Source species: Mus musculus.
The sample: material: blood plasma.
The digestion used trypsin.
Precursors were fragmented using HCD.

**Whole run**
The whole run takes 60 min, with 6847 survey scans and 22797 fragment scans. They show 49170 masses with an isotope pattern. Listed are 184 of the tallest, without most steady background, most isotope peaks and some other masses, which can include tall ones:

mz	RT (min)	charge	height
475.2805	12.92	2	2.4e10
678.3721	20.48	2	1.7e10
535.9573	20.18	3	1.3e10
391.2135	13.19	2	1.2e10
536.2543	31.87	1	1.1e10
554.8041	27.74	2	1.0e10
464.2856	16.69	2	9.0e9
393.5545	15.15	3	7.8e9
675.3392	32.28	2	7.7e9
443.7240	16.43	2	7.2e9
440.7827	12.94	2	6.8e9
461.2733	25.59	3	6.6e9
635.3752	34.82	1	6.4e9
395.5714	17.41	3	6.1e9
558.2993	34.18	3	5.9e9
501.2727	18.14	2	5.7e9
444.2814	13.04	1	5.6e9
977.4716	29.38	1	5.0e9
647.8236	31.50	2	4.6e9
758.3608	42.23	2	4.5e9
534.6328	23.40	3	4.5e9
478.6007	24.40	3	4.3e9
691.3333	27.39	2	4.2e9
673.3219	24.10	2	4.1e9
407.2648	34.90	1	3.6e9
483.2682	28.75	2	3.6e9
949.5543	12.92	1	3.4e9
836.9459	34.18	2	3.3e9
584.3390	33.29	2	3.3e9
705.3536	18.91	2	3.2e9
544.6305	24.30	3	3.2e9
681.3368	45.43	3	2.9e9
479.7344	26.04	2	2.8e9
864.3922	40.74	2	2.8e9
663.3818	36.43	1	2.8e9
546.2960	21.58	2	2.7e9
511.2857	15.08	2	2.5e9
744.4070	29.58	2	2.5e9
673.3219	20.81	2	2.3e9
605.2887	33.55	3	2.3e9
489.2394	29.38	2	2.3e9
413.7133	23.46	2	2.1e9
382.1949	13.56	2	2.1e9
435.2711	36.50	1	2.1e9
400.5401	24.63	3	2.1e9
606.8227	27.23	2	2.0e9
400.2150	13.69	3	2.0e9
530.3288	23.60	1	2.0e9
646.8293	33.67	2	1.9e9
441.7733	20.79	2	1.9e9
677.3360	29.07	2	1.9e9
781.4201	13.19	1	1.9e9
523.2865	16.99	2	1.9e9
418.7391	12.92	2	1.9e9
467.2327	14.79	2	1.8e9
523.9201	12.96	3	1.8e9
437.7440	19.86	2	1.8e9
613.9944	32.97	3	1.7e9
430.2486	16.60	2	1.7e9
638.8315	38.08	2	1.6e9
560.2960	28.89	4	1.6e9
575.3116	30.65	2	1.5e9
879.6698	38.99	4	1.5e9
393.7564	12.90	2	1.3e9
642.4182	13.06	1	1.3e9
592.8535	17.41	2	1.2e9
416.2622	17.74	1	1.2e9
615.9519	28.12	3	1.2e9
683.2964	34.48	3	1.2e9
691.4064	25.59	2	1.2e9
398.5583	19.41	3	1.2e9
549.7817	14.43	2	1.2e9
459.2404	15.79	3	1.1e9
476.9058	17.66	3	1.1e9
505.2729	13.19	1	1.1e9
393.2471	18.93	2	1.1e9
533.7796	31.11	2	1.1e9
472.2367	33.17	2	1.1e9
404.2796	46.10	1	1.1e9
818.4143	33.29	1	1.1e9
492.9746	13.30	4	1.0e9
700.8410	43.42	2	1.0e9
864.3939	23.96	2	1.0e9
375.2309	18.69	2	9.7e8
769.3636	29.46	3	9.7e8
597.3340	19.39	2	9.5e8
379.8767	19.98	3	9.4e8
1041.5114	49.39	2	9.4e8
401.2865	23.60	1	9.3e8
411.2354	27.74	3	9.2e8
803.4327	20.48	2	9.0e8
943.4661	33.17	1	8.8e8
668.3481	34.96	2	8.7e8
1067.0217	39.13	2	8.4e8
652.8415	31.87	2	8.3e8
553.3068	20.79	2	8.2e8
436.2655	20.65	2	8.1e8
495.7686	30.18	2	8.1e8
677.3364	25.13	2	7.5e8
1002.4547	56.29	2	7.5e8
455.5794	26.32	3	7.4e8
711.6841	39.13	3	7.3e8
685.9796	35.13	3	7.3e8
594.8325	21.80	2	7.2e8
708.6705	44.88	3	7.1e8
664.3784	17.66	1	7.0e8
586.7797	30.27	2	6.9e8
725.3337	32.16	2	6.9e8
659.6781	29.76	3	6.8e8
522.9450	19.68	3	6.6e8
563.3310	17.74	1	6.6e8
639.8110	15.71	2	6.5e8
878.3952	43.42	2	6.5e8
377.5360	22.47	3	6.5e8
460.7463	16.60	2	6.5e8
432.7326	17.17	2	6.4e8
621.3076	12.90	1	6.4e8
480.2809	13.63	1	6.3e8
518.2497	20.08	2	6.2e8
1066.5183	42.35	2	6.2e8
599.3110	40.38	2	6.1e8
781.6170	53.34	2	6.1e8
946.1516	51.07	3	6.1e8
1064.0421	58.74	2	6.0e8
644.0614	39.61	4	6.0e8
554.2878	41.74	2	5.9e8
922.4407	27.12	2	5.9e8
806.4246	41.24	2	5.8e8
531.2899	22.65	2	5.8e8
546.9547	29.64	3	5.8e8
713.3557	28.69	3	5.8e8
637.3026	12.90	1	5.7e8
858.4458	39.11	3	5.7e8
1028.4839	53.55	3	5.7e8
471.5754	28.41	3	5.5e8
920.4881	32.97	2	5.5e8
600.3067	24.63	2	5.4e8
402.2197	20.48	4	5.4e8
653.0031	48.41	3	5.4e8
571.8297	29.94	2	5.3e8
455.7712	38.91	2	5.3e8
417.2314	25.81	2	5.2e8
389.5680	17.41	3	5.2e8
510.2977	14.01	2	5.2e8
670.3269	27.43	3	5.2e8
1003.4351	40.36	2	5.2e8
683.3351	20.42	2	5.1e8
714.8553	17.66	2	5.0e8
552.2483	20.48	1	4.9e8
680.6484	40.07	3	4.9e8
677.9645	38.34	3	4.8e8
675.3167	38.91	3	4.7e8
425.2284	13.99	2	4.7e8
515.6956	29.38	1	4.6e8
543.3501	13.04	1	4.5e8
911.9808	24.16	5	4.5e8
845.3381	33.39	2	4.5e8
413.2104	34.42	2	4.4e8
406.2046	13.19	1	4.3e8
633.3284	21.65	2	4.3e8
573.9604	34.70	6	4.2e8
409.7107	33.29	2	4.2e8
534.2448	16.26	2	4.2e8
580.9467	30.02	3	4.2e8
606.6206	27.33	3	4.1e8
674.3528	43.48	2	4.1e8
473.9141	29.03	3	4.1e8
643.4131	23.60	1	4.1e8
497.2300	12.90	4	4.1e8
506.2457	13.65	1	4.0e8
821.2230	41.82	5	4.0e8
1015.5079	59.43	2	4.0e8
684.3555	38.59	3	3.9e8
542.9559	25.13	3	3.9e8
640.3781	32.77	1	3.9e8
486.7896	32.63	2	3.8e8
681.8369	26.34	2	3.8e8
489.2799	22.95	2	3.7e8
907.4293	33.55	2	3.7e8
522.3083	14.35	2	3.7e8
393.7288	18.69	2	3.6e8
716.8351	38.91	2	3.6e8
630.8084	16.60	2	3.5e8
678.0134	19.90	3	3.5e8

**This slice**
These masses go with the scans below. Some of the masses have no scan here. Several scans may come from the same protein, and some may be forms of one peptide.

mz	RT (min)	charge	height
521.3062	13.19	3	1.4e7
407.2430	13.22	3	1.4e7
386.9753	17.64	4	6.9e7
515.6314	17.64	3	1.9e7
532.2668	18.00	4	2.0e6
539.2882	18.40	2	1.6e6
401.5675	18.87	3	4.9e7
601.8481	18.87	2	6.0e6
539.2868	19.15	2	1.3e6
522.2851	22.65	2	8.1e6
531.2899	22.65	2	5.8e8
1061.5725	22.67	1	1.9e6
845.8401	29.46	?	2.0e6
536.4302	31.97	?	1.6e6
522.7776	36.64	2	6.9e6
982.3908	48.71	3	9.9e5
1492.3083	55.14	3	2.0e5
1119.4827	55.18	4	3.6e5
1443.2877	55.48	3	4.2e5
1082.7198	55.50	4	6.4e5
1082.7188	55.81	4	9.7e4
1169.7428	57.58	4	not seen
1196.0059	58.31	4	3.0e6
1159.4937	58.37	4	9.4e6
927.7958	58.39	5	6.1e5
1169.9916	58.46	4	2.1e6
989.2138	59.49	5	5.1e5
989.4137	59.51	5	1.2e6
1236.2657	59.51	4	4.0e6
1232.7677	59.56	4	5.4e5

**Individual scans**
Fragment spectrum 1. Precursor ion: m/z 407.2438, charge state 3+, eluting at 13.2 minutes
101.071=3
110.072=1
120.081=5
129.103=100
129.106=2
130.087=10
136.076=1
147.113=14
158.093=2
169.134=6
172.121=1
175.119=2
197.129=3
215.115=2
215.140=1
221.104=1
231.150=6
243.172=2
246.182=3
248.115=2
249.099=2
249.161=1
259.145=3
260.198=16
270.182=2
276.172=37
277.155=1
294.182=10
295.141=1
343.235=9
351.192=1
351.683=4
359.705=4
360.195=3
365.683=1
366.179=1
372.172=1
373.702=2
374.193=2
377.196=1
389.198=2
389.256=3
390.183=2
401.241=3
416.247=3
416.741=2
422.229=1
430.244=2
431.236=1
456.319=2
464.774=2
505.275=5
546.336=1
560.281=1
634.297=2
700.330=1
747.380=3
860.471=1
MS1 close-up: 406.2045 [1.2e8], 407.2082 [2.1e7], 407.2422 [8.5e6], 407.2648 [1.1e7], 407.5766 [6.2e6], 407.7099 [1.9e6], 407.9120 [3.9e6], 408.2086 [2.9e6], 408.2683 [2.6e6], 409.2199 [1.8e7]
Peptide call: QHKEQLLPVK [near certain, 99%]
Peak labels:
- a(1)+, 101.071
- imm H, 110.072
- y(1)-H2O+, 129.103
- y(1)-NH3+, 130.087
- y(1)+, 147.113
- y(3)++, 172.121
- y(2)+, 246.182
- b(2)-H2O+, 248.115
- b(2)-NH3+, 249.099
- y(7)+++, 276.172
- y(3)+, 343.235
- b(6)-H2O++, 373.702
- b(6)-NH3++, 374.193
- b(3)-NH3+, 377.196
- prec-H2O+++, 401.241
- b(7)-H2O++, 430.244
- y(4)+, 456.319
- y(9)++, 546.336
- b(5)-NH3+, 634.297
- b(6)-NH3+, 747.380
- b(7)-NH3+, 860.471

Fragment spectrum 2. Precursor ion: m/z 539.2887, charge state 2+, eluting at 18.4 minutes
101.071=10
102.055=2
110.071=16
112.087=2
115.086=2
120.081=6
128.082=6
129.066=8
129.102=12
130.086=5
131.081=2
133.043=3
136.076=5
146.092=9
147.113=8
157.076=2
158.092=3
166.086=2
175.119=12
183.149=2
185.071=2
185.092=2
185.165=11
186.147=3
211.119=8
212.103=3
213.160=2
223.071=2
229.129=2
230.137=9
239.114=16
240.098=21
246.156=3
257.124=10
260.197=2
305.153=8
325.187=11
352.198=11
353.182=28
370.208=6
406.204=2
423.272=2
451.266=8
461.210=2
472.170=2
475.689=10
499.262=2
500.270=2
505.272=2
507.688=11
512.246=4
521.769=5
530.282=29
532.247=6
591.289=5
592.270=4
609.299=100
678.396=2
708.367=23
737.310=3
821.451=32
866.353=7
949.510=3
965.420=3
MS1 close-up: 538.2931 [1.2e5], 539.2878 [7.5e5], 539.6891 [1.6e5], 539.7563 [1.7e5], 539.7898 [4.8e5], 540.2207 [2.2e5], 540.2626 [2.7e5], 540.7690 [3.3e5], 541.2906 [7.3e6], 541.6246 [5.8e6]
Peptide call: QQLVP[Oxidation]SYAR [toss-up, 40%]
Peak labels:
- a(1)+, 101.071
- imm R-NH3, 112.087
- imm Y, 136.076
- y(1)-NH3+, 158.092
- y(1)+, 175.119
- internal LV-CO, 185.165
- internal LV, 213.160
- a(2)+, 229.129
- b(2)-H2O+, 239.114
- b(2)-NH3+, 240.098
- y(2)+, 246.156
- b(2)+, 257.124
- y(5)++, 305.153
- b(3)-H2O+, 352.198
- b(3)-NH3+, 353.182
- b(3)+, 370.208
- b(4)-H2O+, 451.266
- prec-H2O++, 530.282
- y(5)-H2O+, 591.289
- y(5)-NH3+, 592.270
- y(5)+, 609.299
- y(6)+, 708.367
- y(7)+, 821.451
- y(8)+, 949.510

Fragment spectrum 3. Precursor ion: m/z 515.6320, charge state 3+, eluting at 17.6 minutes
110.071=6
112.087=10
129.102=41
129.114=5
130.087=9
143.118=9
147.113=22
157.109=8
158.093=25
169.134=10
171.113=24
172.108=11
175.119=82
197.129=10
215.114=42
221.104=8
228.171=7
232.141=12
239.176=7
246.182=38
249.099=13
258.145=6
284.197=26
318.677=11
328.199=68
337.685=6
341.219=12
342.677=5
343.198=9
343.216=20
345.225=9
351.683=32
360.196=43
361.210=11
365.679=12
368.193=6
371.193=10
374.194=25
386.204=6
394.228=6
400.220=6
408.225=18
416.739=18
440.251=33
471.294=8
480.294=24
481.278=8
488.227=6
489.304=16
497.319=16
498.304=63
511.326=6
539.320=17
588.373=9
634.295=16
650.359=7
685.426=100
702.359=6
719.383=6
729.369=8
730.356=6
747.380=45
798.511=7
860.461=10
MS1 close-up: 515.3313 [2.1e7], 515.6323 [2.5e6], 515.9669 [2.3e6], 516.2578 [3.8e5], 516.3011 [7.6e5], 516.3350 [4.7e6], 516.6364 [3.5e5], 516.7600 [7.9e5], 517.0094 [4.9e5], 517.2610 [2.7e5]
Peptide call: [Gln->pyro-Glu]-QHKEQLLPVKDVK [near certain, 99%]
Peak labels:
- imm H, 110.071
- y(1)-H2O+, 129.102
- y(1)-NH3+, 130.087
- y(1)+, 147.113
- a(2)+, 221.104
- y(2)-H2O+, 228.171
- y(2)+, 246.182
- b(2)+, 249.099
- y(3)-H2O+, 343.198
- y(6)++, 343.216
- y(3)+, 361.210
- b(6)-NH3++, 365.679
- internal KEQ-H2O, 368.193
- internal EQL, 371.193
- b(6)++, 374.194
- internal KEQ, 386.204
- internal PVKD, 440.251
- y(4)-H2O+, 471.294
- b(4)-H2O+, 488.227
- y(4)+, 489.304
- y(9)-H2O++, 511.326
- internal PVKDV, 539.320
- y(5)+, 588.373
- b(5)+, 634.295
- b(11)++, 650.359
- y(6)+, 685.426
- a(6)+, 719.383
- b(6)-H2O+, 729.369
- b(6)-NH3+, 730.356
- b(6)+, 747.380
- y(7)+, 798.511
- b(7)+, 860.461

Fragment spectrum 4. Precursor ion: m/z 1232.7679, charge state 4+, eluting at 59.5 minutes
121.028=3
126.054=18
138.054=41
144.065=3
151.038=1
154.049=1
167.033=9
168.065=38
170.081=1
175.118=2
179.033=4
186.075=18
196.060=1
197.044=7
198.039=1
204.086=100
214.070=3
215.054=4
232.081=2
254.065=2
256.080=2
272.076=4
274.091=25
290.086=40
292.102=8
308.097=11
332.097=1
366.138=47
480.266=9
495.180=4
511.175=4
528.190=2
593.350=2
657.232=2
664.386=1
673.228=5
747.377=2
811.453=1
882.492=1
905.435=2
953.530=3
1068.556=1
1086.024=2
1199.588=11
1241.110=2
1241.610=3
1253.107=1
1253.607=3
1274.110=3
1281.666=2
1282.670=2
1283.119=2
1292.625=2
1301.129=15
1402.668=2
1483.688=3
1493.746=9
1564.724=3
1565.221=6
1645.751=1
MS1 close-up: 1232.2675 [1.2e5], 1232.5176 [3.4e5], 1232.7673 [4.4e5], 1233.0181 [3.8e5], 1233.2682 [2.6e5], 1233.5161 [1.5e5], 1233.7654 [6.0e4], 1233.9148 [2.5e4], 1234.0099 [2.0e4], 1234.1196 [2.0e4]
Peptide call: N[Glycan:HexNAc4Hex5NeuAc1NeuGc2]ISEGFSGIPDNVDAAFALPAHR isolated at M+2 [very likely, 90%]
Peak labels:
- oxonium HexNAc fragment, 138.054
- oxonium HexNAc fragment, 144.065
- oxonium HexNAc-2H2O, 168.065
- y(1)+, 175.118
- oxonium HexNAc-H2O, 186.075
- oxonium HexNAc, 204.086
- oxonium NeuAc-H2O, 274.091
- oxonium NeuGc-H2O, 290.086
- oxonium NeuAc, 292.102
- oxonium NeuGc, 308.097
- oxonium HexHexNAc, 366.138
- y(4)+, 480.266
- oxonium Hex2HexNAc, 528.190
- y(5)+, 593.350
- oxonium HexHexNAcNeuAc, 657.232
- y(6)+, 664.386
- y(14)++, 747.377
- y(7)+, 811.453
- y(8)+, 882.492
- b(9)+, 905.435
- y(9)+, 953.530
- y(10)+, 1068.556
- y(21)++, 1086.024
- Y0++, 1199.588
- y(12)+, 1281.666
- y(12)+ isotope, 1282.670
- Y1++, 1301.129
- Y2++, 1402.668
- Y3++, 1483.688
- y(14)+, 1493.746
- Y4++, 1564.724
- Y4++ isotope, 1565.221
- Y5++, 1645.751

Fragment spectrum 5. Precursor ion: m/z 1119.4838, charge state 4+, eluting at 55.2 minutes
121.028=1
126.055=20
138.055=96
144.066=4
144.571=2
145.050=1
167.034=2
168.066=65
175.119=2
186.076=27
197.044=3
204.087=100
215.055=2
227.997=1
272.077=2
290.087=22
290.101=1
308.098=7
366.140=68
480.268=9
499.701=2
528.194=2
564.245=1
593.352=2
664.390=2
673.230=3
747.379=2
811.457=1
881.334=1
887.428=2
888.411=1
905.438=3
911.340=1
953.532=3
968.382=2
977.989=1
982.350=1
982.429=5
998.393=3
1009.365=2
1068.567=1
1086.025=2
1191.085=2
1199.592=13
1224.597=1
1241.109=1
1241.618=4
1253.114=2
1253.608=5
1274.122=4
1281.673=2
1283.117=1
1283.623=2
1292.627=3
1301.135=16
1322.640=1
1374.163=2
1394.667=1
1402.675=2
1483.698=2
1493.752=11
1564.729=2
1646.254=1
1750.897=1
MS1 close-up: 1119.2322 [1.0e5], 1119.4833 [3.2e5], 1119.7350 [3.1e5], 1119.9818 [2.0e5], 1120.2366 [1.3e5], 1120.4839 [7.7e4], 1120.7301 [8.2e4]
Peptide call: N[Glycan:HexNAc4Hex5Fuc1NeuGc1]ISEGFSGIPDNVDAAFALPAHR isolated at M+1 [very likely, 90%]
Peak labels:
- oxonium HexNAc fragment, 138.055
- oxonium HexNAc fragment, 144.066
- oxonium HexNAc-2H2O, 168.066
- y(1)+, 175.119
- oxonium HexNAc-H2O, 186.076
- oxonium HexNAc, 204.087
- oxonium NeuGc-H2O, 290.087
- oxonium NeuGc, 308.098
- oxonium HexHexNAc, 366.140
- y(4)+, 480.268
- oxonium Hex2HexNAc, 528.194
- y(5)+, 593.352
- y(6)+, 664.390
- y(14)++, 747.379
- y(7)+, 811.457
- b(9)-H2O+, 887.428
- b(9)-NH3+, 888.411
- b(9)+, 905.438
- y(9)+, 953.532
- y(19)++, 977.989
- y(10)+, 1068.567
- y(21)++, 1086.025
- Y0++, 1199.592
- y(12)+, 1281.673
- Y1++, 1301.135
- Y1+Fuc++, 1374.163
- Y2++, 1402.675
- Y3++, 1483.698
- y(14)+, 1493.752
- Y4++, 1564.729
- y(17)+, 1750.897

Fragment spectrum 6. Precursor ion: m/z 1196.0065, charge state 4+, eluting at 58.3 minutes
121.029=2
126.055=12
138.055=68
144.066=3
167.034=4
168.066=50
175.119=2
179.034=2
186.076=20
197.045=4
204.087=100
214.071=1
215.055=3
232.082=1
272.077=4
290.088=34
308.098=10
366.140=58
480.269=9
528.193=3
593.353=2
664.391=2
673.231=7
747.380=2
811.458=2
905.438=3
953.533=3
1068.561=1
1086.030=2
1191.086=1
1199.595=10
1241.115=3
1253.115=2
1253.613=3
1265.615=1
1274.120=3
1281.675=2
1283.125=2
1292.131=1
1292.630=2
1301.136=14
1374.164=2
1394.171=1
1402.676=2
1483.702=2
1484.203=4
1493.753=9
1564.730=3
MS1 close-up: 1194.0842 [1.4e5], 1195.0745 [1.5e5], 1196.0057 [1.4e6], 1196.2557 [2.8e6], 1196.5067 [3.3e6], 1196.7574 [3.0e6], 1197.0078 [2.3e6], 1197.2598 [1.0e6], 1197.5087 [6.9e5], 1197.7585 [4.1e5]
Peptide call: N[Glycan:HexNAc4Hex5Fuc1NeuGc2]ISEGFSGIPDNVDAAFALPAHR [very likely, 90%]
Peak labels:
- oxonium HexNAc fragment, 138.055
- oxonium HexNAc fragment, 144.066
- oxonium HexNAc-2H2O, 168.066
- y(1)+, 175.119
- oxonium HexNAc-H2O, 186.076
- oxonium HexNAc, 204.087
- oxonium NeuGc-H2O, 290.088
- oxonium NeuGc, 308.098
- oxonium HexHexNAc, 366.140
- y(4)+, 480.269
- oxonium Hex2HexNAc, 528.193
- y(5)+, 593.353
- y(6)+, 664.391
- y(14)++, 747.380
- y(7)+, 811.458
- b(9)+, 905.438
- y(9)+, 953.533
- y(10)+, 1068.561
- y(21)++, 1086.030
- Y0++, 1199.595
- y(12)+, 1281.675
- Y1++, 1301.136
- Y1+Fuc++, 1374.164
- Y2++, 1402.676
- Y3++, 1483.702
- Y3++ isotope, 1484.203
- y(14)+, 1493.753
- Y4++, 1564.730

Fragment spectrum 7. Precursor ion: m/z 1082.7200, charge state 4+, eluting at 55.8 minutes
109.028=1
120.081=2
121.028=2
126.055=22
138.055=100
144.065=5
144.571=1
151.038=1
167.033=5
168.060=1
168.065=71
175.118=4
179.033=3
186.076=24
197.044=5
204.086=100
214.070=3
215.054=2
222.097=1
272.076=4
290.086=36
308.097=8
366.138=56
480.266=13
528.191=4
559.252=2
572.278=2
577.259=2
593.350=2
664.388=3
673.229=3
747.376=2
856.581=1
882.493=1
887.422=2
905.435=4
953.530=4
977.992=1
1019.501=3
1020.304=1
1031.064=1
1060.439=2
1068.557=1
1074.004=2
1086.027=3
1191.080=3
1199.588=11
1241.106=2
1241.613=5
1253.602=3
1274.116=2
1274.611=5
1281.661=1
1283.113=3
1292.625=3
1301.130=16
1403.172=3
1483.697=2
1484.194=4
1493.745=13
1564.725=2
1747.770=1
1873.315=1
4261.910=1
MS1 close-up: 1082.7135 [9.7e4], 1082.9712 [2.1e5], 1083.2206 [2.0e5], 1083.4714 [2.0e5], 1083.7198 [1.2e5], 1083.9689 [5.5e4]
Peptide call: N[Glycan:HexNAc4Hex5NeuGc1]ISEGFSGIPDNVDAAFALPAHR [very likely, 90%]
Peak labels:
- imm F, 120.081
- oxonium HexNAc fragment, 138.055
- oxonium HexNAc fragment, 144.065
- oxonium HexNAc-2H2O, 168.065
- y(1)+, 175.118
- oxonium HexNAc-H2O, 186.076
- oxonium HexNAc, 204.086
- oxonium NeuGc-H2O, 290.086
- oxonium NeuGc, 308.097
- oxonium HexHexNAc, 366.138
- y(4)+, 480.266
- oxonium Hex2HexNAc, 528.191
- y(5)+, 593.350
- y(6)+, 664.388
- y(14)++, 747.376
- y(8)+, 882.493
- b(9)-H2O+, 887.422
- b(9)+, 905.435
- y(9)+, 953.530
- y(19)++, 977.992
- y(10)+, 1068.557
- y(21)++, 1086.027
- Y0++, 1199.588
- y(12)+, 1281.661
- Y1++, 1301.130
- Y3++, 1483.697
- Y3++ isotope, 1484.194
- y(14)+, 1493.745
- Y4++, 1564.725

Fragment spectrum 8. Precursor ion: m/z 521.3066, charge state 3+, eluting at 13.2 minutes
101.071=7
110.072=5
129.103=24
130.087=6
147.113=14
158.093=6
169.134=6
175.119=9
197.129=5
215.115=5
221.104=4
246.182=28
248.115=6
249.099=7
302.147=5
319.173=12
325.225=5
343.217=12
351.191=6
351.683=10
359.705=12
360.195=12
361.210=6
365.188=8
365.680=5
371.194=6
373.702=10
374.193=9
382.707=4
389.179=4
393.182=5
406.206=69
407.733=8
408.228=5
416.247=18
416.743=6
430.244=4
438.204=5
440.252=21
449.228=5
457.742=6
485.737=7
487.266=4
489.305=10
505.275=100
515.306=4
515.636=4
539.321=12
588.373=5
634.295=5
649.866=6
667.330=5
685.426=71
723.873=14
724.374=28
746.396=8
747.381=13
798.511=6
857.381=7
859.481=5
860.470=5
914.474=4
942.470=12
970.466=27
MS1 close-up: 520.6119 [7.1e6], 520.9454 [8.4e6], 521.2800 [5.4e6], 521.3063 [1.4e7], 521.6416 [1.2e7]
Compared with scan 3, the neutral mass is about 17.02 Da heavier. Recurring here: that scan's y(1)+, y(2)+, y(3)+, y(4)+, y(5)+, y(6)+, y(6)++ and y(7)+. Moved by the same mass, divided by the ion's charge: scan 3's b(6)++ to 382.707.
Peptide call: QHKEQLLPVKDVK [near certain, 99%]
Peak labels:
- a(1)+, 101.071
- imm H, 110.072
- y(1)-H2O+, 129.103
- y(1)-NH3+, 130.087
- y(1)+, 147.113
- y(2)+, 246.182
- b(2)-H2O+, 248.115
- b(2)-NH3+, 249.099
- internal PVK, 325.225
- y(6)++, 343.217
- y(3)+, 361.210
- internal EQL, 371.194
- b(6)-H2O++, 373.702
- b(6)-NH3++, 374.193
- b(6)++, 382.707
- b(7)-H2O++, 430.244
- internal PVKD, 440.252
- y(4)+, 489.305
- prec-H2O+++, 515.306
- prec-NH3+++, 515.636
- internal PVKDV, 539.321
- y(5)+, 588.373
- b(5)-NH3+, 634.295
- b(11)-H2O++, 649.866
- y(6)+, 685.426
- b(6)-H2O+, 746.396
- b(6)-NH3+, 747.381
- y(7)+, 798.511
- b(7)-H2O+, 859.481
- b(7)-NH3+, 860.470

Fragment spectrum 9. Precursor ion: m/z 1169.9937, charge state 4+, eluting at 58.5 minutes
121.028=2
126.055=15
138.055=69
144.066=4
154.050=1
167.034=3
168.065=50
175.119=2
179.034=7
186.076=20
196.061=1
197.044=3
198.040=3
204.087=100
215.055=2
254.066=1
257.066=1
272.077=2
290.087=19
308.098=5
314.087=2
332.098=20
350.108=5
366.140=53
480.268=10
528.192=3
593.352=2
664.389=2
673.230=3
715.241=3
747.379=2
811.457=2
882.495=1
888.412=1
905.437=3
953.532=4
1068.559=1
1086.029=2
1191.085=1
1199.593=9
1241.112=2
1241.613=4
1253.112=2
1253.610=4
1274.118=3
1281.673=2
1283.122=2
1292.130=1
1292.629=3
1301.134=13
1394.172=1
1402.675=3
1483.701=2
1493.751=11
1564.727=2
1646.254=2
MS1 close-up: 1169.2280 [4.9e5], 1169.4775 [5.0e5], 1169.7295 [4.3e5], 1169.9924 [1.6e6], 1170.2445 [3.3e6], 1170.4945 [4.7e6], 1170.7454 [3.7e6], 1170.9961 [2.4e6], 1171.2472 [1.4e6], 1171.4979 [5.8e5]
Peptide call: N[Glycan:HexNAc5Hex4NeuGc2]ISEGFSGIPDNVDAAFALPAHR isolated at M+1 [very likely, 90%]
Peak labels:
- oxonium HexNAc fragment, 138.055
- oxonium HexNAc fragment, 144.066
- oxonium HexNAc-2H2O, 168.065
- y(1)+, 175.119
- oxonium HexNAc-H2O, 186.076
- oxonium HexNAc, 204.087
- oxonium NeuGc-H2O, 290.087
- oxonium NeuGc, 308.098
- oxonium HexHexNAc, 366.140
- y(4)+, 480.268
- oxonium Hex2HexNAc, 528.192
- y(5)+, 593.352
- y(6)+, 664.389
- y(14)++, 747.379
- y(7)+, 811.457
- y(8)+, 882.495
- b(9)-NH3+, 888.412
- b(9)+, 905.437
- y(9)+, 953.532
- y(10)+, 1068.559
- y(21)++, 1086.029
- Y0++, 1199.593
- y(12)+, 1281.673
- Y1++, 1301.134
- Y2++, 1402.675
- Y3++, 1483.701
- y(14)+, 1493.751
- Y4++, 1564.727

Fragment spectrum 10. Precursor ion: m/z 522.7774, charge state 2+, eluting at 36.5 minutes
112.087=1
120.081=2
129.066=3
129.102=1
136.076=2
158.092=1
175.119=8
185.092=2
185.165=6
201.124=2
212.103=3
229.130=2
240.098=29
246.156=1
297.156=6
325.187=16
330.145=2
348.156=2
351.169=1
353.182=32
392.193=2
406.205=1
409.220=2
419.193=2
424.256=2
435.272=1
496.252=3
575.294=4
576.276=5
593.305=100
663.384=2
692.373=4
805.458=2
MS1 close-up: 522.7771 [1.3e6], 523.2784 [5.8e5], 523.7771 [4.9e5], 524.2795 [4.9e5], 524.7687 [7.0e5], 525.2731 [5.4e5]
Peptide call: [Gln->pyro-Glu]-QQLVPSYAR [near certain, 99%]
Peak labels:
- imm R-NH3, 112.087
- imm Y, 136.076
- y(1)-NH3+, 158.092
- y(1)+, 175.119
- internal PS, 185.092
- a(2)+, 212.103
- y(2)-NH3+, 229.130
- b(2)+, 240.098
- y(2)+, 246.156
- y(5)++, 297.156
- a(3)+, 325.187
- internal PSY-H2O, 330.145
- internal PSY, 348.156
- b(3)+, 353.182
- y(3)-NH3+, 392.193
- y(3)+, 409.220
- internal PSYA, 419.193
- y(4)+, 496.252
- y(5)-H2O+, 575.294
- y(5)-NH3+, 576.276
- y(5)+, 593.305
- y(6)+, 692.373
- y(7)+, 805.458

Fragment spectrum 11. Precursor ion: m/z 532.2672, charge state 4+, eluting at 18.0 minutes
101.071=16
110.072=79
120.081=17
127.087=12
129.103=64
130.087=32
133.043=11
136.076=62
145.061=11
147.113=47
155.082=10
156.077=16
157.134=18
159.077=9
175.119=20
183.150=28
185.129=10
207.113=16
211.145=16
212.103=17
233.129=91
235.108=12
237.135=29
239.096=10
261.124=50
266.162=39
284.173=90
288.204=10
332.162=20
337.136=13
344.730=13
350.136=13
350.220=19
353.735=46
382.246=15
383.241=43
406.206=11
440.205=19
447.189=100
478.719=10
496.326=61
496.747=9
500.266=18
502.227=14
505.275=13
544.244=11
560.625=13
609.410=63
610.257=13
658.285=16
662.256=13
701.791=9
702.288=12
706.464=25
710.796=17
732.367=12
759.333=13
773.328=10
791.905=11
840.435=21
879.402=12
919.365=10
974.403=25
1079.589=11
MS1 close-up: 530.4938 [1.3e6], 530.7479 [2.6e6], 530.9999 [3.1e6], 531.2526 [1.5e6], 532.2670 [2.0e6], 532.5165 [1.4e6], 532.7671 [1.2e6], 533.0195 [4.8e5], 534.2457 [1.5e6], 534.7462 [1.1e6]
Peptide call: PYADPNTC[Carbamidomethyl]KGDSGGPLIVHK [very likely, 90%]
Peak labels:
- imm H, 110.072
- internal GP-CO, 127.087
- y(1)-H2O+, 129.103
- y(1)-NH3+, 130.087
- imm C(cam), 133.043
- imm Y, 136.076
- internal SG, 145.061
- y(1)+, 147.113
- internal GP, 155.082
- internal PL-CO, 183.150
- internal YA-CO, 207.113
- internal PL, 211.145
- internal PN, 212.103
- a(2)+, 233.129
- internal YA, 235.108
- internal VH, 237.135
- b(2)+, 261.124
- y(2)-H2O+, 266.162
- y(2)+, 284.173
- b(3)+, 332.162
- internal YAD, 350.136
- internal IVH, 350.220
- y(6)++, 353.735
- y(7)++, 382.246
- y(3)+, 383.241
- b(4)+, 447.189
- y(4)+, 496.326
- b(5)+, 544.244
- y(16)+++, 560.625
- y(5)+, 609.410
- b(11)++, 610.257
- b(6)+, 658.285
- b(14)-H2O++, 701.791
- b(14)-NH3++, 702.288
- y(6)+, 706.464
- b(14)++, 710.796
- b(7)+, 759.333
- y(15)++, 791.905
- y(16)++, 840.435
- b(8)+, 919.365
- y(11)+, 1079.589

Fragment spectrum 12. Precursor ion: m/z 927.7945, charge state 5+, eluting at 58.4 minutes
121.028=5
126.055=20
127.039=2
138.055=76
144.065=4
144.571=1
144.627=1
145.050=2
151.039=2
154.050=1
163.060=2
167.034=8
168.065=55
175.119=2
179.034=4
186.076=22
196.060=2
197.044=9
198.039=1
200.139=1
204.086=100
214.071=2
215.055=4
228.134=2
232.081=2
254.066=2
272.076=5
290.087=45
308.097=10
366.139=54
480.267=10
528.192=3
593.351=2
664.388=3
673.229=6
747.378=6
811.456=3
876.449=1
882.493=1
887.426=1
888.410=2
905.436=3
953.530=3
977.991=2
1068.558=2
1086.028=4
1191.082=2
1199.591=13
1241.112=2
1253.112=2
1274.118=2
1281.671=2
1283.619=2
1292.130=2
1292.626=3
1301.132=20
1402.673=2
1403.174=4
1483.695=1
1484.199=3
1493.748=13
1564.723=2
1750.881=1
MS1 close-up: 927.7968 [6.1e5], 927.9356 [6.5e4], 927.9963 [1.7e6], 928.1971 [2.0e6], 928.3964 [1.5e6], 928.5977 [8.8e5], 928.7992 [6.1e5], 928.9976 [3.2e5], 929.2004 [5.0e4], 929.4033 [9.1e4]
Peptide call: N[Glycan:HexNAc4Hex5NeuGc2]ISEGFSGIPDNVDAAFALPAHR [very likely, 90%]
Peak labels:
- oxonium HexNAc fragment, 138.055
- oxonium HexNAc fragment, 144.065
- oxonium HexNAc-2H2O, 168.065
- y(1)+, 175.119
- oxonium HexNAc-H2O, 186.076
- a(2)+, 200.139
- oxonium HexNAc, 204.086
- b(2)+, 228.134
- oxonium NeuGc-H2O, 290.087
- oxonium NeuGc, 308.097
- oxonium HexHexNAc, 366.139
- y(4)+, 480.267
- oxonium Hex2HexNAc, 528.192
- y(5)+, 593.351
- y(6)+, 664.388
- y(14)++, 747.378
- y(7)+, 811.456
- y(8)+, 882.493
- b(9)-H2O+, 887.426
- b(9)-NH3+, 888.410
- b(9)+, 905.436
- y(9)+, 953.530
- y(19)++, 977.991
- y(10)+, 1068.558
- y(21)++, 1086.028
- Y0++, 1199.591
- y(12)+, 1281.671
- Y1++, 1301.132
- Y2++, 1402.673
- Y2++ isotope, 1403.174
- Y3++, 1483.695
- Y3++ isotope, 1484.199
- y(14)+, 1493.748
- Y4++, 1564.723
- y(17)+, 1750.881

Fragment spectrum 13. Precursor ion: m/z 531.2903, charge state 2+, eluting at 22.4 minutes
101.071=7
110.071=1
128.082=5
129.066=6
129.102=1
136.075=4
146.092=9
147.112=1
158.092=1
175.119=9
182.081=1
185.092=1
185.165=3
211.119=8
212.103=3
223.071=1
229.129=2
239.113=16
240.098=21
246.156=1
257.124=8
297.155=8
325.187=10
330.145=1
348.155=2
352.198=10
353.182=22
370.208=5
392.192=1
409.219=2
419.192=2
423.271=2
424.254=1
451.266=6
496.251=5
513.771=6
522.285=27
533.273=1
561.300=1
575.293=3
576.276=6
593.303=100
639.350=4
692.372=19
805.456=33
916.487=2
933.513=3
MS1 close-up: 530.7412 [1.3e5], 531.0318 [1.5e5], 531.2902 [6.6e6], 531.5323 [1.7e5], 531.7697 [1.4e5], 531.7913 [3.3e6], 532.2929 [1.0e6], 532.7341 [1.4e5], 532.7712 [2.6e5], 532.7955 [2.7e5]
Relative to scan 10, this peptide measures about 17.03 Da heavier. Recurring here: scan 10's y(1)+, y(2)+, y(3)+, y(4)+, y(5)+, y(5)++, y(6)+ and y(7)+. Shifted by that mass: scan 10's b(2)+ to 257.124, b(3)+ to 370.208.
Peptide call: QQLVPSYAR [near certain, 99%]
Peak labels:
- a(1)+, 101.071
- imm Y, 136.075
- y(1)-NH3+, 158.092
- y(1)+, 175.119
- internal PS, 185.092
- a(2)+, 229.129
- b(2)-H2O+, 239.113
- b(2)-NH3+, 240.098
- y(2)+, 246.156
- b(2)+, 257.124
- y(5)++, 297.155
- internal PSY-H2O, 330.145
- internal PSY, 348.155
- b(3)-H2O+, 352.198
- b(3)-NH3+, 353.182
- b(3)+, 370.208
- y(3)-NH3+, 392.192
- y(3)+, 409.219
- internal PSYA, 419.192
- b(4)-H2O+, 451.266
- y(4)+, 496.251
- prec-H2O++, 522.285
- y(5)-H2O+, 575.293
- y(5)-NH3+, 576.276
- y(5)+, 593.303
- y(6)+, 692.372
- y(7)+, 805.456
- y(8)-NH3+, 916.487
- y(8)+, 933.513

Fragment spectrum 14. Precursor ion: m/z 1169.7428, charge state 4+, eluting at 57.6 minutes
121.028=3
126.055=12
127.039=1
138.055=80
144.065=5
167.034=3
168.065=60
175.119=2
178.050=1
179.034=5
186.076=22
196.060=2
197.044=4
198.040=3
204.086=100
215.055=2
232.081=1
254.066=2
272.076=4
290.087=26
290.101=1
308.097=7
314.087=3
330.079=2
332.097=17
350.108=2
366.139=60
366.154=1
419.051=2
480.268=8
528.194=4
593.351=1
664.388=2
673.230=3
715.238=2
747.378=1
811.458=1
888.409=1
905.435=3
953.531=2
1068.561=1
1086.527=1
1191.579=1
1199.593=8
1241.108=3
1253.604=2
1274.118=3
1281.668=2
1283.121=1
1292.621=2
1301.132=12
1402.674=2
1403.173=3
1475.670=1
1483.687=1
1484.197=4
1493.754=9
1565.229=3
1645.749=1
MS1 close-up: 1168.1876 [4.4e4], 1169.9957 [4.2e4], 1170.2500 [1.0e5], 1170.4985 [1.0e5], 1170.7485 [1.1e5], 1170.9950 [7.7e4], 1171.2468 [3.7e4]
Peptide call: N[Glycan:HexNAc5Hex4NeuGc2]ISEGFSGIPDNVDAAFALPAHR [very likely, 90%]
Peak labels:
- oxonium HexNAc fragment, 138.055
- oxonium HexNAc fragment, 144.065
- oxonium HexNAc-2H2O, 168.065
- y(1)+, 175.119
- oxonium HexNAc-H2O, 186.076
- oxonium HexNAc, 204.086
- oxonium NeuGc-H2O, 290.087
- oxonium NeuGc, 308.097
- oxonium HexHexNAc, 366.139
- y(4)+, 480.268
- oxonium Hex2HexNAc, 528.194
- y(5)+, 593.351
- y(6)+, 664.388
- y(14)++, 747.378
- y(7)+, 811.458
- b(9)-NH3+, 888.409
- b(9)+, 905.435
- y(9)+, 953.531
- y(10)+, 1068.561
- Y0++, 1199.593
- y(12)+, 1281.668
- Y1++, 1301.132
- Y2++, 1402.674
- Y2++ isotope, 1403.173
- Y3++, 1483.687
- Y3++ isotope, 1484.197
- y(14)+, 1493.754
- Y5++, 1645.749

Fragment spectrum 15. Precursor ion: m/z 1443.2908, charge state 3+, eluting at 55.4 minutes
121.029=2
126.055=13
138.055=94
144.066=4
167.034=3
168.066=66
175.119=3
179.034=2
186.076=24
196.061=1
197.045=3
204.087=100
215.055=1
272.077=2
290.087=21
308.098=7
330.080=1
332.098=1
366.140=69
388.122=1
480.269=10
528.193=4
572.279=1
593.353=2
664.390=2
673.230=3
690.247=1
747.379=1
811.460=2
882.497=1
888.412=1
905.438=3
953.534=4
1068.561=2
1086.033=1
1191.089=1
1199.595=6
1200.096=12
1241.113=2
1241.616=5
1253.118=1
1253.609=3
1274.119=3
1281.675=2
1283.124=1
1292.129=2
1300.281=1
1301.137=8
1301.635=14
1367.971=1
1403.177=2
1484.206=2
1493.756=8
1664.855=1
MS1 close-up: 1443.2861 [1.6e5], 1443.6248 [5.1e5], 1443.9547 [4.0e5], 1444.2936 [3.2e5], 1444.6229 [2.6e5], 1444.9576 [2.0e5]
Peptide call: N[Glycan:HexNAc4Hex5NeuGc1]ISEGFSGIPDNVDAAFALPAHR [very likely, 90%]
Peak labels:
- oxonium HexNAc fragment, 138.055
- oxonium HexNAc fragment, 144.066
- oxonium HexNAc-2H2O, 168.066
- y(1)+, 175.119
- oxonium HexNAc-H2O, 186.076
- oxonium HexNAc, 204.087
- oxonium NeuGc-H2O, 290.087
- oxonium NeuGc, 308.098
- oxonium HexHexNAc, 366.140
- y(4)+, 480.269
- oxonium Hex2HexNAc, 528.193
- y(5)+, 593.353
- y(6)+, 664.390
- y(14)++, 747.379
- y(7)+, 811.460
- y(8)+, 882.497
- b(9)-NH3+, 888.412
- b(9)+, 905.438
- y(9)+, 953.534
- y(10)+, 1068.561
- y(21)++, 1086.033
- Y0++, 1199.595
- Y0++ isotope, 1200.096
- y(12)+, 1281.675
- Y1++, 1301.137
- Y1++ isotope, 1301.635
- y(14)+, 1493.756

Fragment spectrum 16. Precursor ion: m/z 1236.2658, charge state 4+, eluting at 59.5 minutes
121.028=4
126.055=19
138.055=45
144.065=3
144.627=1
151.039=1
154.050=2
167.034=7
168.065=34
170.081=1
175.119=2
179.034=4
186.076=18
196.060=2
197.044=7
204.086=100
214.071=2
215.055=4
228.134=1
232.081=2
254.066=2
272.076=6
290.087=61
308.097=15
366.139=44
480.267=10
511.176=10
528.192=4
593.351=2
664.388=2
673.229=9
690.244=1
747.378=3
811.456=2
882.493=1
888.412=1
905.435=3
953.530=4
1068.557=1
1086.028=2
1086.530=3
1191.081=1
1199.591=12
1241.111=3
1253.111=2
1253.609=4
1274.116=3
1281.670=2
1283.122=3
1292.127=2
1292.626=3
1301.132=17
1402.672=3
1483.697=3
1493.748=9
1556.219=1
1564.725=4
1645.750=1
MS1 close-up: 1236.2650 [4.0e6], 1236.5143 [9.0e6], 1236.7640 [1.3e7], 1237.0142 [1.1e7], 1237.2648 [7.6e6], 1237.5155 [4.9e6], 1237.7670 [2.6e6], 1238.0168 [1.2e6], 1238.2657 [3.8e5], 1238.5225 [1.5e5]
Peptide call: N[Glycan:HexNAc4Hex5NeuGc3]ISEGFSGIPDNVDAAFALPAHR [very likely, 90%]
Peak labels:
- oxonium HexNAc fragment, 138.055
- oxonium HexNAc fragment, 144.065
- oxonium HexNAc-2H2O, 168.065
- y(1)+, 175.119
- oxonium HexNAc-H2O, 186.076
- oxonium HexNAc, 204.086
- b(2)+, 228.134
- oxonium NeuGc-H2O, 290.087
- oxonium NeuGc, 308.097
- oxonium HexHexNAc, 366.139
- y(4)+, 480.267
- oxonium Hex2HexNAc, 528.192
- y(5)+, 593.351
- y(6)+, 664.388
- y(14)++, 747.378
- y(7)+, 811.456
- y(8)+, 882.493
- b(9)-NH3+, 888.412
- b(9)+, 905.435
- y(9)+, 953.530
- y(10)+, 1068.557
- y(21)++, 1086.028
- y(21)++ isotope, 1086.530
- Y0++, 1199.591
- y(12)+, 1281.670
- Y1++, 1301.132
- Y2++, 1402.672
- Y3++, 1483.697
- y(14)+, 1493.748
- Y4++, 1564.725
- Y5++, 1645.750

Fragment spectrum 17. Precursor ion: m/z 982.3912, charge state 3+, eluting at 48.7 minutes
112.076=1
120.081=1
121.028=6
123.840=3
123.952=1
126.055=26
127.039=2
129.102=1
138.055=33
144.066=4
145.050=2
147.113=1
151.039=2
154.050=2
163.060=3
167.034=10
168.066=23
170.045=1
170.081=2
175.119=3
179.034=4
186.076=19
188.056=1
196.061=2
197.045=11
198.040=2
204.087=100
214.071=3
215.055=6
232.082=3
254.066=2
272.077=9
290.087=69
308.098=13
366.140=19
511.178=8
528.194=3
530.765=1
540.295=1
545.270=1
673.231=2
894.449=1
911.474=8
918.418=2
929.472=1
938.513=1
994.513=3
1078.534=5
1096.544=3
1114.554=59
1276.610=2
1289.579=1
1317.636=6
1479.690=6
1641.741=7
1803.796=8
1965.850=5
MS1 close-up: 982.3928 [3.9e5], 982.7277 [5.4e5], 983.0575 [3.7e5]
Peptide call: N[Glycan:HexNAc3Hex5NeuGc2]GSLFAFR [very likely, 90%]
Peak labels:
- imm F, 120.081
- oxonium HexNAc fragment, 138.055
- oxonium HexNAc fragment, 144.066
- oxonium HexNAc-2H2O, 168.066
- y(1)+, 175.119
- oxonium HexNAc-H2O, 186.076
- oxonium HexNAc, 204.087
- oxonium NeuGc-H2O, 290.087
- oxonium NeuGc, 308.098
- oxonium HexHexNAc, 366.140
- oxonium Hex2HexNAc, 528.194
- y(4)+, 540.295
- Y0+, 911.474
- Y1+, 1114.554
- Y2+, 1317.636
- Y3+, 1479.690
- Y4+, 1641.741
- Y5+, 1803.796

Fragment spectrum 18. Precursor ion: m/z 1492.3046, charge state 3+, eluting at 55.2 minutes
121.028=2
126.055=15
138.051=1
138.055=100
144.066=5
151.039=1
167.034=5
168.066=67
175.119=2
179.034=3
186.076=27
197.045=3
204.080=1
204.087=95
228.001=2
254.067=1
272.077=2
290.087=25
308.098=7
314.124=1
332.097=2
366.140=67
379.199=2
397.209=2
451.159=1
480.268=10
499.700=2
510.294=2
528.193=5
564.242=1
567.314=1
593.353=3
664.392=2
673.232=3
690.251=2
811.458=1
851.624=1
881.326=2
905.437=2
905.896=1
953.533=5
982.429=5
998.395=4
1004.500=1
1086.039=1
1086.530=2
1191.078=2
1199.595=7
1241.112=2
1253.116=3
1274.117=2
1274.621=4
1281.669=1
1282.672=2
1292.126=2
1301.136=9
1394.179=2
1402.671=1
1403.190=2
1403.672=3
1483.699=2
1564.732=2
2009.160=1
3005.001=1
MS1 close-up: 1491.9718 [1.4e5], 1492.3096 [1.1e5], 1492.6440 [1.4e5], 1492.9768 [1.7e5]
Peptide call: N[Glycan:HexNAc4Hex4NeuGc2]ISEGFSGIPDNVDAAFALPAHR isolated at M+2 [very likely, 90%]
Peak labels:
- oxonium HexNAc fragment, 138.055
- oxonium HexNAc fragment, 144.066
- oxonium HexNAc-2H2O, 168.066
- y(1)+, 175.119
- oxonium HexNAc-H2O, 186.076
- oxonium HexNAc, 204.087
- oxonium NeuGc-H2O, 290.087
- oxonium NeuGc, 308.098
- oxonium HexHexNAc, 366.140
- y(4)+, 480.268
- oxonium Hex2HexNAc, 528.193
- y(5)+, 593.353
- y(6)+, 664.392
- y(7)+, 811.458
- b(9)+, 905.437
- y(9)+, 953.533
- y(21)++, 1086.039
- Y0++, 1199.595
- y(12)+, 1281.669
- y(12)+ isotope, 1282.672
- Y1++, 1301.136
- Y2++, 1402.671
- Y3++, 1483.699
- Y4++, 1564.732

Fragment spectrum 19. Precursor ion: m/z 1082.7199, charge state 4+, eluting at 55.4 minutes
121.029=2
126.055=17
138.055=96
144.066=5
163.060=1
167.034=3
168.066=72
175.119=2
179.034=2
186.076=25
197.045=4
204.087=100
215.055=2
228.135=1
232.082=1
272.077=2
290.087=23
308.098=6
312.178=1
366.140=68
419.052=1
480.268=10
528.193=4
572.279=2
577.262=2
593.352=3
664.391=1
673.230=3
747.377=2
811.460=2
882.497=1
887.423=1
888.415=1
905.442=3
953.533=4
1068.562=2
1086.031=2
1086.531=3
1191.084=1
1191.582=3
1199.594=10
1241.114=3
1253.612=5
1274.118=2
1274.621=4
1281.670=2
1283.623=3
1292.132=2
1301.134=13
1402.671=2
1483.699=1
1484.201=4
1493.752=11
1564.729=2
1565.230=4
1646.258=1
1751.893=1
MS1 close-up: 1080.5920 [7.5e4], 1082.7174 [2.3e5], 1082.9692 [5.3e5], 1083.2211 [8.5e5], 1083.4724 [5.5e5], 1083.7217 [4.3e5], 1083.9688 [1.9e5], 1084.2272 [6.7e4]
Peptide call: N[Glycan:HexNAc4Hex5NeuGc1]ISEGFSGIPDNVDAAFALPAHR [very likely, 90%]
Peak labels:
- oxonium HexNAc fragment, 138.055
- oxonium HexNAc fragment, 144.066
- oxonium HexNAc-2H2O, 168.066
- y(1)+, 175.119
- oxonium HexNAc-H2O, 186.076
- oxonium HexNAc, 204.087
- b(2)+, 228.135
- oxonium NeuGc-H2O, 290.087
- oxonium NeuGc, 308.098
- y(2)+, 312.178
- oxonium HexHexNAc, 366.140
- y(4)+, 480.268
- oxonium Hex2HexNAc, 528.193
- y(5)+, 593.352
- y(6)+, 664.391
- y(14)++, 747.377
- y(7)+, 811.460
- y(8)+, 882.497
- b(9)-H2O+, 887.423
- b(9)-NH3+, 888.415
- b(9)+, 905.442
- y(9)+, 953.533
- y(10)+, 1068.562
- y(21)++, 1086.031
- y(21)++ isotope, 1086.531
- Y0++, 1199.594
- y(12)+, 1281.670
- Y1++, 1301.134
- Y2++, 1402.671
- Y3++, 1483.699
- y(14)+, 1493.752
- Y4++, 1564.729
- Y4++ isotope, 1565.230

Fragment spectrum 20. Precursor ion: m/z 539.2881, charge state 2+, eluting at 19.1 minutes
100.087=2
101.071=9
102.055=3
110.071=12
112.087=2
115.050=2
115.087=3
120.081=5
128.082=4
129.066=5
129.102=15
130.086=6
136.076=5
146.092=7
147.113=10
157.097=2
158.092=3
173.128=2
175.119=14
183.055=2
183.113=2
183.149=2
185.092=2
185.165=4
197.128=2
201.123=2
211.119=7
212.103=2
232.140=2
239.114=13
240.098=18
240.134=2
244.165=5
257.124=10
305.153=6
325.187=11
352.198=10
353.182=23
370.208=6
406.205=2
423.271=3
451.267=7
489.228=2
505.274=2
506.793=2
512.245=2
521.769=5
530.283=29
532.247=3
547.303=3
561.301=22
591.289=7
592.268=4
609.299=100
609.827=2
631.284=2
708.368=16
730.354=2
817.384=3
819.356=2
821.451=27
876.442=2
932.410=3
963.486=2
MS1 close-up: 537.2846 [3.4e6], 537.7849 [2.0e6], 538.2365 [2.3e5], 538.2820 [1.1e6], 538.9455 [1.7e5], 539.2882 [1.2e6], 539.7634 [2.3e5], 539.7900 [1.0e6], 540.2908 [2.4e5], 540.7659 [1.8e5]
Peptide call: QQLVP[Oxidation]SYAR [long shot, 35%]
Peak labels:
- a(1)+, 101.071
- imm R-NH3, 112.087
- imm Y, 136.076
- y(1)-NH3+, 158.092
- y(1)+, 175.119
- b(2)-H2O+, 239.114
- b(2)-NH3+, 240.098
- b(2)+, 257.124
- y(5)++, 305.153
- b(3)-H2O+, 352.198
- b(3)-NH3+, 353.182
- b(3)+, 370.208
- b(4)-H2O+, 451.267
- prec-H2O++, 530.283
- y(5)-H2O+, 591.289
- y(5)-NH3+, 592.268
- y(5)+, 609.299
- y(6)+, 708.368
- y(7)+, 821.451

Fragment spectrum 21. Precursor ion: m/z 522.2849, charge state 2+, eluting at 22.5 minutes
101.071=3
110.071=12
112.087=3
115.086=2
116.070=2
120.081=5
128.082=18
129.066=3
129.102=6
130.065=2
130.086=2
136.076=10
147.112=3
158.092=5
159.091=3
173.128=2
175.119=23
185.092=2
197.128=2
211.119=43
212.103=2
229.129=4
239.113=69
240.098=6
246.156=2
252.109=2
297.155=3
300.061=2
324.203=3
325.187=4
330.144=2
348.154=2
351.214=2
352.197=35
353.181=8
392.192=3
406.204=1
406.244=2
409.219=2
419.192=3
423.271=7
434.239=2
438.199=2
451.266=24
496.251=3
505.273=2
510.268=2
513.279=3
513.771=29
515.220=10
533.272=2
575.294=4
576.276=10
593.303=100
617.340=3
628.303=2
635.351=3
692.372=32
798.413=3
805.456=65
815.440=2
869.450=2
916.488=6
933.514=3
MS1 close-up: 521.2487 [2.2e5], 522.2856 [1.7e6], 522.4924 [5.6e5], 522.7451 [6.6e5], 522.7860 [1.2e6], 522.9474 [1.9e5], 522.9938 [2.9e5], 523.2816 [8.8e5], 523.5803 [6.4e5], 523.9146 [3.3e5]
Peptide call: unassigned

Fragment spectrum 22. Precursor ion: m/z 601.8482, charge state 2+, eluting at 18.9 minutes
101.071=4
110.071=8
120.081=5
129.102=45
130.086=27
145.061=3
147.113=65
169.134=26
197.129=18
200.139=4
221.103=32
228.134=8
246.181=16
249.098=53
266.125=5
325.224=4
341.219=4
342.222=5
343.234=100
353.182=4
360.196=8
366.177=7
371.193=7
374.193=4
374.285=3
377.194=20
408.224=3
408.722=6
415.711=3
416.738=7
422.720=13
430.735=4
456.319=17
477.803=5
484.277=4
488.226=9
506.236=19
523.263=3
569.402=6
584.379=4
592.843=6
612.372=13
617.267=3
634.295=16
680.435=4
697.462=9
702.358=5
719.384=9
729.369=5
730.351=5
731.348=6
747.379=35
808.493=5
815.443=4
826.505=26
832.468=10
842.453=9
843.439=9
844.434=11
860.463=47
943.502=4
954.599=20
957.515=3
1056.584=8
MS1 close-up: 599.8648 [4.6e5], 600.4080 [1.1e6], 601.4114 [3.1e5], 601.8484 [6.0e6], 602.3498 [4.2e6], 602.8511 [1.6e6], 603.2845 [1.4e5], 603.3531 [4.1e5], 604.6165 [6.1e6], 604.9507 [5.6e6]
Relative to scan 1, this peptide measures about 17.03 Da lighter. The peaks in common include scan 1's y(1)+, y(2)+, y(3)+ and y(4)+.
Peptide call: [Gln->pyro-Glu]-QHKEQLLPVK [near certain, 99%]
Peak labels:
- imm Q, 101.071
- imm H, 110.071
- y(1)-H2O+, 129.102
- y(1)-NH3+, 130.086
- y(1)+, 147.113
- internal PV-CO, 169.134
- internal PV, 197.129
- a(2)+, 221.103
- y(2)+, 246.181
- b(2)+, 249.098
- y(3)-H2O+, 325.224
- y(3)+, 343.234
- internal EQL-H2O, 353.182
- internal EQL, 371.193
- b(6)++, 374.193
- b(3)+, 377.194
- b(7)++, 430.735
- y(4)+, 456.319
- y(8)++, 477.803
- internal EQLL, 484.277
- b(4)-H2O+, 488.226
- b(4)+, 506.236
- internal HKEQ, 523.263
- y(5)+, 569.402
- prec-H2O++, 592.843
- b(5)-NH3+, 617.267
- b(5)+, 634.295
- y(6)-NH3+, 680.435
- y(6)+, 697.462
- a(6)+, 719.384
- b(6)-H2O+, 729.369
- b(6)-NH3+, 730.351
- b(6)+, 747.379
- y(7)-H2O+, 808.493
- y(7)+, 826.505
- a(7)+, 832.468
- b(7)-H2O+, 842.453
- b(7)-NH3+, 843.439
- b(7)+, 860.463
- y(8)+, 954.599
- b(8)+, 957.515
- b(9)+, 1056.584

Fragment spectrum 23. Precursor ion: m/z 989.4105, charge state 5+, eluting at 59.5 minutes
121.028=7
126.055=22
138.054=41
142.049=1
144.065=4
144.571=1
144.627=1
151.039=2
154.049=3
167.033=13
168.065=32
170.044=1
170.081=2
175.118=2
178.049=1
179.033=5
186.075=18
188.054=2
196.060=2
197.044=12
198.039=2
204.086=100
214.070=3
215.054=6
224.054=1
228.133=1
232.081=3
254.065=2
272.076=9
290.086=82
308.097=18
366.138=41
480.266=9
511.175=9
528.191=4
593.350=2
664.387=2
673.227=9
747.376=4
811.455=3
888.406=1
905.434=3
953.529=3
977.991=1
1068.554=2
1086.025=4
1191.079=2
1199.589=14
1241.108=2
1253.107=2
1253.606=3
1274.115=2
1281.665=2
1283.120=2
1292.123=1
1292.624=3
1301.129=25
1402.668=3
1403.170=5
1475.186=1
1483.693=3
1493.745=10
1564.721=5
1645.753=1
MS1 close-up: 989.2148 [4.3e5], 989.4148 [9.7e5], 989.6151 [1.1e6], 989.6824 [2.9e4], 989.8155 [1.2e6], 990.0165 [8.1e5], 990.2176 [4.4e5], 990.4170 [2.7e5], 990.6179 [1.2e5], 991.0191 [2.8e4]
Peptide call: N[Glycan:HexNAc4Hex5NeuGc3]ISEGFSGIPDNVDAAFALPAHR isolated at M+1 [very likely, 90%]
Peak labels:
- oxonium HexNAc fragment, 138.054
- oxonium HexNAc fragment, 144.065
- oxonium HexNAc-2H2O, 168.065
- y(1)+, 175.118
- oxonium HexNAc-H2O, 186.075
- oxonium HexNAc, 204.086
- b(2)+, 228.133
- oxonium NeuGc-H2O, 290.086
- oxonium NeuGc, 308.097
- oxonium HexHexNAc, 366.138
- y(4)+, 480.266
- oxonium Hex2HexNAc, 528.191
- y(5)+, 593.350
- y(6)+, 664.387
- y(14)++, 747.376
- y(7)+, 811.455
- b(9)-NH3+, 888.406
- b(9)+, 905.434
- y(9)+, 953.529
- y(19)++, 977.991
- y(10)+, 1068.554
- y(21)++, 1086.025
- Y0++, 1199.589
- y(12)+, 1281.665
- Y1++, 1301.129
- Y2++, 1402.668
- Y2++ isotope, 1403.170
- Y3++, 1483.693
- y(14)+, 1493.745
- Y4++, 1564.721
- Y5++, 1645.753

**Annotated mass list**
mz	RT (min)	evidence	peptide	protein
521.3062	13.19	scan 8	QHKEQLLPVKDVK	Cfb
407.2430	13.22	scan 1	QHKEQLLPVK	Cfb
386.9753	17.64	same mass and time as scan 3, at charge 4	[Gln->pyro-Glu]-QHKEQLLPVKDVK	Cfb
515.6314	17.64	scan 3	[Gln->pyro-Glu]-QHKEQLLPVKDVK	Cfb
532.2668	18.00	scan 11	PYADPNTC[Carbamidomethyl]KGDSGGPLIVHK	Cfb
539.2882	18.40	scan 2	QQLVP[Oxidation]SYAR (only a guess)	Cfb, if the peptide is right
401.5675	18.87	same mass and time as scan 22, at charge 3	[Gln->pyro-Glu]-QHKEQLLPVK	Cfb
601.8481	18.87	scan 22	[Gln->pyro-Glu]-QHKEQLLPVK	Cfb
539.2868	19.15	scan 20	QQLVP[Oxidation]SYAR (only a guess)	Cfb, if the peptide is right
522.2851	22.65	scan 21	unlabelled	-
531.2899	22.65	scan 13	QQLVPSYAR	Cfb
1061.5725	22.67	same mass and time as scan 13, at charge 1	QQLVPSYAR	Cfb
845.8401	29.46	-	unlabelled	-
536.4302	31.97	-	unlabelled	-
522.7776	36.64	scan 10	[Gln->pyro-Glu]-QQLVPSYAR	Cfb
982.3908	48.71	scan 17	N[Glycan:HexNAc3Hex5NeuGc2]GSLFAFR	Vtn
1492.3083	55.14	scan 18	N[Glycan:HexNAc4Hex4NeuGc2]ISEGFSGIPDNVDAAFALPAHR isolated at M+2	Vtn
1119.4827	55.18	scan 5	N[Glycan:HexNAc4Hex5Fuc1NeuGc1]ISEGFSGIPDNVDAAFALPAHR isolated at M+1	Vtn
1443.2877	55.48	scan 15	N[Glycan:HexNAc4Hex5NeuGc1]ISEGFSGIPDNVDAAFALPAHR	Vtn
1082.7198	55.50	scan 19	N[Glycan:HexNAc4Hex5NeuGc1]ISEGFSGIPDNVDAAFALPAHR	Vtn
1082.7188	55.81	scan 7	N[Glycan:HexNAc4Hex5NeuGc1]ISEGFSGIPDNVDAAFALPAHR	Vtn
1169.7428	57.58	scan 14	N[Glycan:HexNAc5Hex4NeuGc2]ISEGFSGIPDNVDAAFALPAHR	Vtn
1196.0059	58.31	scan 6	N[Glycan:HexNAc4Hex5Fuc1NeuGc2]ISEGFSGIPDNVDAAFALPAHR	Vtn
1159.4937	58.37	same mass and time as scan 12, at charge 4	N[Glycan:HexNAc4Hex5NeuGc2]ISEGFSGIPDNVDAAFALPAHR	Vtn
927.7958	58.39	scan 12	N[Glycan:HexNAc4Hex5NeuGc2]ISEGFSGIPDNVDAAFALPAHR	Vtn
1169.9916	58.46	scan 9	N[Glycan:HexNAc5Hex4NeuGc2]ISEGFSGIPDNVDAAFALPAHR isolated at M+1	Vtn
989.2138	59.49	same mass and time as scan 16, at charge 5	N[Glycan:HexNAc4Hex5NeuGc3]ISEGFSGIPDNVDAAFALPAHR	Vtn
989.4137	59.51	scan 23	N[Glycan:HexNAc4Hex5NeuGc3]ISEGFSGIPDNVDAAFALPAHR isolated at M+1	Vtn
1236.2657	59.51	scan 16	N[Glycan:HexNAc4Hex5NeuGc3]ISEGFSGIPDNVDAAFALPAHR	Vtn
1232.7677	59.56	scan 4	N[Glycan:HexNAc4Hex5NeuAc1NeuGc2]ISEGFSGIPDNVDAAFALPAHR isolated at M+2	Vtn

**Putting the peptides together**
- Scans 1, 3, 8, 10, 11, 13 and 22: 4 peptides of Complement factor B (Cfb, P04186). These scans cover residues 614-626, 685-704 and 728-736 of its 761 residues. Scans 2 and 20 may belong here too.
- Scans 4, 5, 6, 7, 9, 12, 14, 15, 16, 17, 18, 19 and 23: 2 peptides of Vitronectin (Vtn, P29788). These scans cover residues 168-175 and 241-263 of its 478 residues.